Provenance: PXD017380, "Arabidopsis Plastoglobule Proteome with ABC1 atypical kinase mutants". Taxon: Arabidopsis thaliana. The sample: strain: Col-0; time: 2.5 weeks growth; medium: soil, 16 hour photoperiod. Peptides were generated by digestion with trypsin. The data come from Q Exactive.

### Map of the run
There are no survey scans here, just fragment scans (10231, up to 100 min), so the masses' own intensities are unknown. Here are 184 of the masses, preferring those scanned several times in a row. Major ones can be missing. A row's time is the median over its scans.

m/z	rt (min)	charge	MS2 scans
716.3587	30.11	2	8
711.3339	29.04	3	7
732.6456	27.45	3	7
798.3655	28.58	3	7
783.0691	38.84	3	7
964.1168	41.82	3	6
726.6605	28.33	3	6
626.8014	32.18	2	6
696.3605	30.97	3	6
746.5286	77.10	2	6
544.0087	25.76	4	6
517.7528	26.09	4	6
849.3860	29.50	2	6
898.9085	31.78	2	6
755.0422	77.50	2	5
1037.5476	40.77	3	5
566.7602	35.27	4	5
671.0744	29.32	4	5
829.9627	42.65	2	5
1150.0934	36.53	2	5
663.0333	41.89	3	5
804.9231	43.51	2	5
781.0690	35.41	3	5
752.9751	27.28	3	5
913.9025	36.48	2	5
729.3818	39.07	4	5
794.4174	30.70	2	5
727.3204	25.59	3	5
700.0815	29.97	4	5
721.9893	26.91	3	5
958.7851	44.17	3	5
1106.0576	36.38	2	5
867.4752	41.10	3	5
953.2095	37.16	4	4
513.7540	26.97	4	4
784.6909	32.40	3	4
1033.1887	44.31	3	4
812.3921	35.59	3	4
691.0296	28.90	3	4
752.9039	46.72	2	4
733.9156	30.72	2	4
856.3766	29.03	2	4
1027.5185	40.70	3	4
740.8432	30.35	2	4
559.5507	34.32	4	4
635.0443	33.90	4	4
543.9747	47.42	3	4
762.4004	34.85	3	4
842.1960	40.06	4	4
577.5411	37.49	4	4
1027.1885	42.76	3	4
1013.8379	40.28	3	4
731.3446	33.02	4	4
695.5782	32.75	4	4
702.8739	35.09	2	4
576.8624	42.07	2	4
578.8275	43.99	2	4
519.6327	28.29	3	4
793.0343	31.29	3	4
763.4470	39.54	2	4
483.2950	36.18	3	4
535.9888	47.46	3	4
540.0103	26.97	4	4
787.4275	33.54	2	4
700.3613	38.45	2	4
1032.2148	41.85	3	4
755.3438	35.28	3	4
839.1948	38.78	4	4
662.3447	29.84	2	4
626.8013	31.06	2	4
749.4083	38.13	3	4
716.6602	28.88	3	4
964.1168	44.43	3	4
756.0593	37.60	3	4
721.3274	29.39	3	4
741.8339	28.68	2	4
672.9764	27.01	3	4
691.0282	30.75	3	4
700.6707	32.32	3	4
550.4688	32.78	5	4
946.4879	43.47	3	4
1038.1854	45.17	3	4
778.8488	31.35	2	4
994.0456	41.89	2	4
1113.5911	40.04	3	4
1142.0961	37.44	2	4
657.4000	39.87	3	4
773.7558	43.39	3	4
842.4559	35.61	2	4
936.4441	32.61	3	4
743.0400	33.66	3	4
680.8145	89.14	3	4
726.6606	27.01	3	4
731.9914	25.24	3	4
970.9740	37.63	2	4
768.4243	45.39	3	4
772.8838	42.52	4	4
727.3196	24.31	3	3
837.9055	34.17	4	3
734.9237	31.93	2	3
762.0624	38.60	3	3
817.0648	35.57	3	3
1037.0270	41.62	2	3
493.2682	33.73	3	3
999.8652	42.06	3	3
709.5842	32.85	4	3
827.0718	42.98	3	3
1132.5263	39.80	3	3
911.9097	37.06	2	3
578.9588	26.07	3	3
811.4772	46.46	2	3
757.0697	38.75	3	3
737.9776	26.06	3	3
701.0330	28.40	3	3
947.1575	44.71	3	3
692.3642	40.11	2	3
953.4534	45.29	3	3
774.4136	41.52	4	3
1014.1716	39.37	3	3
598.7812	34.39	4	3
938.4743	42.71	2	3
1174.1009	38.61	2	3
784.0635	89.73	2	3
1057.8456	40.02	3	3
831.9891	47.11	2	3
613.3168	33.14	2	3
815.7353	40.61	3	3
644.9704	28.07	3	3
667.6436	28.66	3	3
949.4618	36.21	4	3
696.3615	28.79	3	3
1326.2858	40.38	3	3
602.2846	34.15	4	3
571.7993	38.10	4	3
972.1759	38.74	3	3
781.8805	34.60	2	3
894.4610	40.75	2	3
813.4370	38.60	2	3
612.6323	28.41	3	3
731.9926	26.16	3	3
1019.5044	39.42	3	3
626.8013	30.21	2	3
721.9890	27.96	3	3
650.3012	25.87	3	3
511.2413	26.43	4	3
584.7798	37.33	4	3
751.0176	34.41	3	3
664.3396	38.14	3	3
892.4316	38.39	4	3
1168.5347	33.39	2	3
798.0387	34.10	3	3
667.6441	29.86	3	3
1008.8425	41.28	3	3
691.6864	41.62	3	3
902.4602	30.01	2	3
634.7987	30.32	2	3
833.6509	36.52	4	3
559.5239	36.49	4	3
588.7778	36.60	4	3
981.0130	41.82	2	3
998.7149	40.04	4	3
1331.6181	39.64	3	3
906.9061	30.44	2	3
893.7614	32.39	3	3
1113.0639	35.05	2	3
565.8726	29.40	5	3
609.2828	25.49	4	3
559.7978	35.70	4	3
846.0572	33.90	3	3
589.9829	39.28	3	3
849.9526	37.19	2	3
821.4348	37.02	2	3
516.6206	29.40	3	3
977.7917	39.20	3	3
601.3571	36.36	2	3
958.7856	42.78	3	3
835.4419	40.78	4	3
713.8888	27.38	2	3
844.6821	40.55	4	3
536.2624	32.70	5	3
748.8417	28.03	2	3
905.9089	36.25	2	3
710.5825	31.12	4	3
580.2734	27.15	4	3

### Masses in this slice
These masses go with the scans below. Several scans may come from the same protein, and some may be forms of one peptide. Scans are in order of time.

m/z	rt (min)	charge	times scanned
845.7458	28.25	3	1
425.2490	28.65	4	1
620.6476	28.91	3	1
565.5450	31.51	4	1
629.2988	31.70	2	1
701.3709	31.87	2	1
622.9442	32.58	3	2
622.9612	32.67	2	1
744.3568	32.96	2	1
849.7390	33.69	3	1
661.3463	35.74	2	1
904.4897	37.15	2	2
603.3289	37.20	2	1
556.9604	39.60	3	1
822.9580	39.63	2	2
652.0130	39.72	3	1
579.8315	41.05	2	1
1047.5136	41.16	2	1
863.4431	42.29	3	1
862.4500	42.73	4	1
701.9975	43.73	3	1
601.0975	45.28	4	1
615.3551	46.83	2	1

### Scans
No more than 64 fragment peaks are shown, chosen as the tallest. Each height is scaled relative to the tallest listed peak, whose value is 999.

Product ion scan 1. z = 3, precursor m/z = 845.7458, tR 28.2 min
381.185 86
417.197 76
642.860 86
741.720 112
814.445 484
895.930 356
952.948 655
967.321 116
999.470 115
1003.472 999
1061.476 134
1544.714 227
Annotated peaks:
417.197 → b4
895.930 → y17 2+
952.948 → y18 2+
1003.472 → b10
Suggested sequence: LDSTITNGSNNTTGPMRPIESSSR
ID confidence: 60%
Close rivals: none of these (40%)

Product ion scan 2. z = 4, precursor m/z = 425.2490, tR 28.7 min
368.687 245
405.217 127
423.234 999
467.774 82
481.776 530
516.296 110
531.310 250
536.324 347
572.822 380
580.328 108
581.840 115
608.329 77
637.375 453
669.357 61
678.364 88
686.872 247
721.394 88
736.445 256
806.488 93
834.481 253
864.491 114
Annotated peaks:
405.217 → y3-H2O
423.234 → y3
481.776 → b8 2+
531.310 → b9 2+
536.324 → y4
572.822 → b10-H2O 2+
581.840 → b10 2+
637.375 → y5
678.364 → y11-NH3 2+
686.872 → y11 2+
736.445 → y6
806.488 → a7
834.481 → b7
864.491 → y7
Suggested sequence: ILVK[Carbamidomethyl]EGHQVTLFTR
ID confidence: 20%
Close rivals: ILVKEGH[Carbamidomethyl]QVTLFTR (15%); none of these (65%)
Too few site-determining ions to place the modification firmly.

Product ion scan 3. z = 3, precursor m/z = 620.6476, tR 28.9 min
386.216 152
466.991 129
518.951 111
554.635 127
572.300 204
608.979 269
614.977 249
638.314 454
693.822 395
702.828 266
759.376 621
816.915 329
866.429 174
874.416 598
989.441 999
Annotated peaks:
386.216 → y3
572.300 → y4
614.977 → precursor-NH3 3+
638.314 → y11 2+
693.822 → y12-H2O 2+
702.828 → y12 2+
759.376 → y13 2+
866.429 → y15 2+
874.416 → y8
989.441 → y9
Suggested sequence: QTLLETK[Carbamidomethyl]DGGSTWNPR
ID confidence: 70%
Close rivals: none of these (30%)

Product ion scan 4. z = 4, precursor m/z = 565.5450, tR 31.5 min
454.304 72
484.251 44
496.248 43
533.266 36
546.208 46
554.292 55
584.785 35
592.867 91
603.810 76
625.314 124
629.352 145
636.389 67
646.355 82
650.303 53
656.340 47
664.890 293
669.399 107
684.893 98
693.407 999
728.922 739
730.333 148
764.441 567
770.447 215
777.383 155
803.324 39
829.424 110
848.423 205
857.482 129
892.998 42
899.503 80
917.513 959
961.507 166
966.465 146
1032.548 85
Annotated peaks:
546.208 → b5
592.867 → y11 2+
636.389 → y12 2+
664.890 → y13 2+
684.893 → y14-NH3 2+
693.407 → y14 2+
728.922 → y15 2+
764.441 → y16 2+
770.447 → y7-H2O
803.324 → b7
857.482 → y17 2+
892.998 → y18 2+
Suggested sequence: SEEEAWAAGGSGILLRTRNGGK
ID confidence: 90%

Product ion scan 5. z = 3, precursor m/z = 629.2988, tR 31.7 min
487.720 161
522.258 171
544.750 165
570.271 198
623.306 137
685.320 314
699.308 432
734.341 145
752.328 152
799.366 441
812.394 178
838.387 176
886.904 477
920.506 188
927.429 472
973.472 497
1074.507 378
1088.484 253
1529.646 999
Annotated peaks:
522.258 → y4
570.271 → internal PTAHY
685.320 → y5
699.308 → internal PTAHYE
752.328 → y12 2+
799.366 → y6
812.394 → b7
838.387 → y14 2+
886.904 → y15 2+
927.429 → y8
1074.507 → y9
Suggested sequence: IPTAHYEFGANYYDPK
ID confidence: 99%

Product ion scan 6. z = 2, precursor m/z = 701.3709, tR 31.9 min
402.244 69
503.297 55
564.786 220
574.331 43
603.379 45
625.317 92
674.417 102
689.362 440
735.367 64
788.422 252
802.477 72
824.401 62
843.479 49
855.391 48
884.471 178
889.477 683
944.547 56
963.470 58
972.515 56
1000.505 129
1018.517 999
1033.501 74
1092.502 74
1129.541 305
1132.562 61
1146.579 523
Annotated peaks:
402.244 → y3
503.297 → y4
564.786 → y10-H2O 2+
574.331 → y5
689.362 → y6
788.422 → y7
889.477 → y8
1000.505 → b10
1018.517 → y9
1129.541 → y10-NH3
1146.579 → y10
Suggested sequence: AAIQETVS[Formyl]ATLNR
ID confidence: 90%

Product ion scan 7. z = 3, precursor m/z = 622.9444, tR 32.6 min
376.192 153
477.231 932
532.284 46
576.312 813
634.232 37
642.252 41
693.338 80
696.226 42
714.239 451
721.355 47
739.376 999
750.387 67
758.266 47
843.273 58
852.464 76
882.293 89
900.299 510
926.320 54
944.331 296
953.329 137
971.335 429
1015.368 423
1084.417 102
Annotated peaks:
376.192 → y3
576.312 → y5
739.376 → y6
758.266 → b7
852.464 → y7
926.320 → b9-H2O
944.331 → b9
1015.368 → b10
Suggested sequence: SAEMVTDEGAIYVTSNR with an aluminium ion in place of three protons (+23.958 Da) (unlocalised)
ID confidence: 40%
Close rivals: none of these (60%)

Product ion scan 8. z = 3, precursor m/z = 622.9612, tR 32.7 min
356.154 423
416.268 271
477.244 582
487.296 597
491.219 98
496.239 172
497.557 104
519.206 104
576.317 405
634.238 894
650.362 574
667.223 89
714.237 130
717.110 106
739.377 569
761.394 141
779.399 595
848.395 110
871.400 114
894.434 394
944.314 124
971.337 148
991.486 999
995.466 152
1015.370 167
Annotated peaks:
416.268 → y3
487.296 → y4
496.239 → y8 2+
519.206 → internal PEEY
634.238 → internal PEEYD
650.362 → y5
761.394 → y6-H2O
779.399 → y6
894.434 → y7
991.486 → y8
Suggested sequence: IQPEEYDPDEYAIQR selected as M+1
ID confidence: 90%

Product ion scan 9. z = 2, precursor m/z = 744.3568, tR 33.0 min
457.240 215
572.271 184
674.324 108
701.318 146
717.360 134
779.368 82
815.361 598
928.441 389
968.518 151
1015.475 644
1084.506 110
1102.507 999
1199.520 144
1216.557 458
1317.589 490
Annotated peaks:
457.240 → y3
572.271 → y4
701.318 → y5
815.361 → y6
928.441 → y7
1015.475 → y8
1084.506 → y9-H2O
1102.507 → y9
1199.520 → y10-NH3
1216.557 → y10
1317.589 → y11
Suggested sequence: GITNSSLNEDYFK
ID confidence: 99%

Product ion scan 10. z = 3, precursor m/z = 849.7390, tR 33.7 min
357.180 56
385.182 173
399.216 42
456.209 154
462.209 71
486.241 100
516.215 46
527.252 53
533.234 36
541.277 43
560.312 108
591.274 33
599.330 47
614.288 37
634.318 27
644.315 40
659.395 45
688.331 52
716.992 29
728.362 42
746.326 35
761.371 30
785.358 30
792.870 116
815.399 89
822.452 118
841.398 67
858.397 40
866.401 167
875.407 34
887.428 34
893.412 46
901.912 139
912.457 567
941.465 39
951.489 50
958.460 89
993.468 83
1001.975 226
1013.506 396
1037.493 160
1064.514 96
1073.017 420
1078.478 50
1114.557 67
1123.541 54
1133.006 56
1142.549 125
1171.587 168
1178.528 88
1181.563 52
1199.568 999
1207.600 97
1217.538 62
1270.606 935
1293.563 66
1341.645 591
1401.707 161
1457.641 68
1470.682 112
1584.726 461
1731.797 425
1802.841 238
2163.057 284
Annotated peaks:
399.216 → y3
456.209 → b5-H2O
486.241 → y4
527.252 → b6-H2O
591.274 → y11-H2O 2+
599.330 → y5
614.288 → b7-H2O
728.362 → y6
792.870 → y15 2+
815.399 → y7
866.401 → y16 2+
893.412 → y17-NH3 2+
901.912 → y17 2+
912.457 → y8
958.460 → y18 2+
993.468 → y19-NH3 2+
1001.975 → y19 2+
1013.506 → y9
1037.493 → y20 2+
1064.514 → y21-NH3 2+
1073.017 → y21 2+
1142.549 → y10
1178.528 → b24-NH3 2+
1181.563 → y11-H2O
1199.568 → y11
1270.606 → y12
1341.645 → y13
1470.682 → y14
1584.726 → y15
1731.797 → y16
1802.841 → y17
Suggested sequence: ESSVAASIAFNEAAGETPSELSHSR
ID confidence: 99%

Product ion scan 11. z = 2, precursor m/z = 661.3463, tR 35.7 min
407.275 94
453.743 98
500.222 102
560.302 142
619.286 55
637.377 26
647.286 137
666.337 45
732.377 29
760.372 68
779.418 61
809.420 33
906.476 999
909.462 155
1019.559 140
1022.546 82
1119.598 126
Annotated peaks:
453.743 → y8 2+
500.222 → internal PGDMV
637.377 → y5
647.286 → internal PGDMVF
809.420 → y7
906.476 → y8
1019.559 → y9
Suggested sequence: SSQLPGDMVFIK
ID confidence: 90%

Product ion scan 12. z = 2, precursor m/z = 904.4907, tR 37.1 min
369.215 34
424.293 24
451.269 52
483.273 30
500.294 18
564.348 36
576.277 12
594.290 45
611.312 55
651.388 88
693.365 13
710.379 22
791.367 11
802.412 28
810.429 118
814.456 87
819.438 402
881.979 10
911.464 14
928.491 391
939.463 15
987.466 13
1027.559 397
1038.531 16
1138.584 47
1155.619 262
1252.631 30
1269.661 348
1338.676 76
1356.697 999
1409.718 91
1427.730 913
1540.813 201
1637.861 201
Annotated peaks:
369.215 → internal PLAS
451.269 → y3
564.348 → y4
611.312 → internal PLASNQ
651.388 → y5
810.429 → y14-H2O 2+
814.456 → y6
819.438 → y14 2+
911.464 → y7-NH3
928.491 → y7
1027.559 → y8
1138.584 → y9-NH3
1155.619 → y9
1252.631 → y10-NH3
1269.661 → y10
1338.676 → y11-H2O
1356.697 → y11
1409.718 → y12-H2O
1427.730 → y12
1540.813 → y13
1637.861 → y14
Suggested sequence: GIPLASNQVNYSLIYR
ID confidence: 99%

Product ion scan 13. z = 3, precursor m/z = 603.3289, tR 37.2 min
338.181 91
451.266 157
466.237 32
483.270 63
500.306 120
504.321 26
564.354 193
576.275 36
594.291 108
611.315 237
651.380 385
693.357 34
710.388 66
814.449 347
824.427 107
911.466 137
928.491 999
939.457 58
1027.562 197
The same neutral mass as scan 12, in a different charge state and at about the same time. Shared peaks include that scan's y3, y4, y5, y6, y7 and y8.
Annotated peaks:
338.181 → y2
451.266 → y3
564.354 → y4
611.315 → internal PLASNQ
651.380 → y5
814.449 → y6
911.466 → y7-NH3
928.491 → y7
1027.562 → y8
Suggested sequence: GIPLASNQVNYSLIYR
ID confidence: 90%

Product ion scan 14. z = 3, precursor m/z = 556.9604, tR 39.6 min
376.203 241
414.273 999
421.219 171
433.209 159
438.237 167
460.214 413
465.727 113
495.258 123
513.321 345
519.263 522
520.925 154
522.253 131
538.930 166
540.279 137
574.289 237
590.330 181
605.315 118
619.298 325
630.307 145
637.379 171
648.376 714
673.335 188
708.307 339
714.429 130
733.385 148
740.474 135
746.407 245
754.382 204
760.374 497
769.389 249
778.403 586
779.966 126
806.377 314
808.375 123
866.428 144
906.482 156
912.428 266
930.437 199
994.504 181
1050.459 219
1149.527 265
Annotated peaks:
465.727 → y8 2+
522.253 → y9 2+
637.379 → y5
673.335 → y12 2+
769.389 → y14-H2O 2+
778.403 → y14 2+
912.428 → y8-H2O
930.437 → y8
Suggested sequence: IPLSSQLPGDMVFIK with an aluminium ion in place of three protons (+23.958 Da) (unlocalised)
ID confidence: 40%
Close rivals: none of these (60%)

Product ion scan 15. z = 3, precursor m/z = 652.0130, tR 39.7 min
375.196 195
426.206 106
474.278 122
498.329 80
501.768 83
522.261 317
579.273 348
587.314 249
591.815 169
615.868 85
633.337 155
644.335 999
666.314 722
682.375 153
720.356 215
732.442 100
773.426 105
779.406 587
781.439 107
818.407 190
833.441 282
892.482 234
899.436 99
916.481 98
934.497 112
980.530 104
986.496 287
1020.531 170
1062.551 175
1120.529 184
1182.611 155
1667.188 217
Annotated peaks:
501.768 → y9-H2O 2+
522.261 → y4
579.273 → y5
666.314 → y6
720.356 → b6
779.406 → y7
833.441 → b7
892.482 → y8
916.481 → b8-H2O
934.497 → b8
1020.531 → y9
1062.551 → b9
Suggested sequence: SLDKFELTQLLSGPYDK
ID confidence: 99%

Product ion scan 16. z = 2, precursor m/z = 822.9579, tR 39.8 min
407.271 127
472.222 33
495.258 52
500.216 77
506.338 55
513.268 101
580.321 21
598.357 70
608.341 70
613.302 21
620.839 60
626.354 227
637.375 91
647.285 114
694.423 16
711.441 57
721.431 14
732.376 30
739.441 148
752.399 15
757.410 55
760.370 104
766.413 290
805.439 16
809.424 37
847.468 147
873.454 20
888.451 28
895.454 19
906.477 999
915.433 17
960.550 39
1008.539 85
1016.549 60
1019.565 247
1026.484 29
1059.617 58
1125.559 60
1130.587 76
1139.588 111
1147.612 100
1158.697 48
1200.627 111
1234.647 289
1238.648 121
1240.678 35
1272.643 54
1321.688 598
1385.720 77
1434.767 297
Compared with scan 11, this peptide measures about 323.22 Da heavier. Recurring here: scan 11's y5, y7, y8 and y9.
Annotated peaks:
407.271 → y3
500.216 → internal PGDMV
506.338 → y4
513.268 → internal PLSSQ
598.357 → a6
608.341 → b6-H2O
626.354 → b6
637.375 → y5
647.285 → internal PGDMVF
711.441 → a7
721.431 → b7-H2O
739.441 → b7
752.399 → y6
757.410 → y14-H2O 2+
766.413 → y14 2+
809.424 → y7
906.477 → y8
1008.539 → b10
1019.565 → y9
1130.587 → y10-NH3
1139.588 → b11
1147.612 → y10
1234.647 → y11
1238.648 → b12
1321.688 → y12
1385.720 → b13
1434.767 → y13
Suggested sequence: IPLSSQLPGDMVFIK
ID confidence: 99%

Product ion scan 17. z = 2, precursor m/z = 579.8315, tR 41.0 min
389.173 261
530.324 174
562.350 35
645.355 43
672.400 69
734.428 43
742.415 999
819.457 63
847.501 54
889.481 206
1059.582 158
Annotated peaks:
530.324 → y4
645.355 → y5
742.415 → b7
889.481 → y7
1059.582 → y9
Suggested sequence: VGLFPDLLER
ID confidence: 99%

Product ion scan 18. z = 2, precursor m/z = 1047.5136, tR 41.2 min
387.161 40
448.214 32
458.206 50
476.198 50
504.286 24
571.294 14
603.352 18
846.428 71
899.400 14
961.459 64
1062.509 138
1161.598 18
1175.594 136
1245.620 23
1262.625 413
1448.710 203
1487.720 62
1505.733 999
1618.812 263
Annotated peaks:
387.161 → b4-H2O
458.206 → b5-H2O
504.286 → y4
571.294 → b6-H2O
603.352 → y5
846.428 → y7
961.459 → y8
1062.509 → y9
1175.594 → y10
1245.620 → y11-NH3
1262.625 → y11
1448.710 → y12
1487.720 → y13-H2O
1505.733 → y13
1618.812 → y14
Suggested sequence: EFAGAIGWSLTDNEVSELR
ID confidence: 99%

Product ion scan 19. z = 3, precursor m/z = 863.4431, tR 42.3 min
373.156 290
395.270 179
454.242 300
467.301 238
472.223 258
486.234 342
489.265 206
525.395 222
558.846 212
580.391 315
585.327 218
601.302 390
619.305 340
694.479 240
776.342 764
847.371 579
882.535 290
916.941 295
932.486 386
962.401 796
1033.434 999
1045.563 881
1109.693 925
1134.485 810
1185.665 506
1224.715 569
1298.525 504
Annotated peaks:
373.156 → b3
486.234 → b4
776.342 → y6
847.371 → y7
962.401 → y8
1033.434 → y9
1134.485 → y10
Suggested sequence: EGWIIGKPAILLYTADAGENWDR
ID confidence: 90%

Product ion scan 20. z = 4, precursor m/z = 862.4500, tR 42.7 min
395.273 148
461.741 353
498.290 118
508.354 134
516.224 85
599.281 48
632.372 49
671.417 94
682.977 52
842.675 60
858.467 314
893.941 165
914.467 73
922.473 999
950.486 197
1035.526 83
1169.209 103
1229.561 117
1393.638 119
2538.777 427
Annotated peaks:
395.273 → b4
461.741 → y8 2+
508.354 → b5
671.417 → b6
893.941 → b16 2+
922.473 → y8
950.486 → b17 2+
Suggested sequence: PAILLYTADAGENWDRIPLSSQLP[Oxidation]GDMVFIK
ID confidence: 35%
Close rivals: PAILLYTADAGENWDRIPLSSQLPGDM[Oxidation]VFIK (25%); none of these (40%)
Too few site-determining ions to place the modification firmly.

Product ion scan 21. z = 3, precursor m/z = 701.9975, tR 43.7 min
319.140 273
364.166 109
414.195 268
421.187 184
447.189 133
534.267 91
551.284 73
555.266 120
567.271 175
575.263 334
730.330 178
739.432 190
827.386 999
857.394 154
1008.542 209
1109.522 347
Annotated peaks:
319.140 → b3
364.166 → y3-NH3
414.195 → y6 2+
555.266 → y9 2+
567.271 → y4
575.263 → internal QPYW
730.330 → y5
827.386 → y6
1109.522 → y9
Suggested sequence: GNFFLTWEPGQPYWQPH
ID confidence: 90%

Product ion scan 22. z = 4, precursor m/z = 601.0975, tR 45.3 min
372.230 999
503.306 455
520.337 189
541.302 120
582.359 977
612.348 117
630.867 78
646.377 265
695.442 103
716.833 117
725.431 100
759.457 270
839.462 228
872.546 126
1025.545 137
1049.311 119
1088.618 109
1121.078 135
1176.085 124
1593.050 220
Annotated peaks:
372.230 → y4
541.302 → b5
582.359 → y6
695.442 → y7
725.431 → b7
839.462 → b8
1025.545 → b9
Suggested sequence: TPTQIALNWLVAQGNVIPIPGAK
ID confidence: 90%

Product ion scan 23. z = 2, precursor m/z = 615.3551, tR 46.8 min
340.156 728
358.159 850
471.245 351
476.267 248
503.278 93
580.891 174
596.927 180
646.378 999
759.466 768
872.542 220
Annotated peaks:
340.156 → b3-H2O
358.159 → b3
471.245 → b4
476.267 → y4
646.378 → y6
759.466 → y7
872.542 → y8
Suggested sequence: EIDLIVADITK
ID confidence: 90%

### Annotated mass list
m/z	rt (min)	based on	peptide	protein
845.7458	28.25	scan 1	LDSTITNGSNNTTGPMRPIESSSR (uncertain)	RP1, if the peptide is right
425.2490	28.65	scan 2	ILVK[Carbamidomethyl]EGHQVTLFTR (only a guess)	CSP41B, if the peptide is right
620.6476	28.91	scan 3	QTLLETK[Carbamidomethyl]DGGSTWNPR (uncertain)	HCF136, if the peptide is right
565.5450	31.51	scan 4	SEEEAWAAGGSGILLRTRNGGK	HCF136
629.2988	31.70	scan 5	IPTAHYEFGANYYDPK	TOM40-1
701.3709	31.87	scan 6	AAIQETVS[Formyl]ATLNR	HCF136
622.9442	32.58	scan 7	SAEMVTDEGAIYVTSNR with an aluminium ion in place of three protons (+23.958 Da) (unlocalised) (only a guess)	HCF136, if the peptide is right
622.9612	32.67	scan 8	IQPEEYDPDEYAIQR selected as M+1	hypothetical protein (A0A7G2E0N1)
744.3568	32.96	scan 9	GITNSSLNEDYFK	RP1
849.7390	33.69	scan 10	ESSVAASIAFNEAAGETPSELSHSR	ATS1
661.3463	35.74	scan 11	SSQLPGDMVFIK	HCF136
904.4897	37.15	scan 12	GIPLASNQVNYSLIYR	At1g06690
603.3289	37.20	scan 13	GIPLASNQVNYSLIYR	At1g06690
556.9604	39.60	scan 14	IPLSSQLPGDMVFIK with an aluminium ion in place of three protons (+23.958 Da); the site is not settled (only a guess)	HCF136, if the peptide is right
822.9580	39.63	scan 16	IPLSSQLPGDMVFIK	HCF136
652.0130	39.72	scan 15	SLDKFELTQLLSGPYDK	PRFB1
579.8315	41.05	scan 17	VGLFPDLLER	PAB
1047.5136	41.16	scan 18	EFAGAIGWSLTDNEVSELR	At1g06690
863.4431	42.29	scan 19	EGWIIGKPAILLYTADAGENWDR	HCF136
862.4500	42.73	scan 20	PAILLYTADAGENWDRIPLSSQLP[Oxidation]GDMVFIK (only a guess)	HCF136, if the peptide is right
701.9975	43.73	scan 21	GNFFLTWEPGQPYWQPH	HCF136
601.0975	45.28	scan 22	TPTQIALNWLVAQGNVIPIPGAK	At1g06690
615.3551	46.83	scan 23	EIDLIVADITK	NAD(P)-binding Rossmann-fold superfamily protein (F4JRN8)

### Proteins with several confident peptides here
- Scans 4, 6, 11, 16, 19 and 21: 6 peptides of Photosystem II stability/assembly factor HCF136, chloroplastic (HCF136, O82660). These scans cover residues 156-193, 221-233, 267-283 and 342-363 of its 403 residues. Scans 3, 7, 14 and 20 may belong here too.
- Scans 12, 13, 18 and 22: 3 peptides of Uncharacterized oxidoreductase At1g06690, chloroplastic (At1g06690, Q94A68). These scans cover residues 226-241, 313-335 and 342-360 of its 377 residues.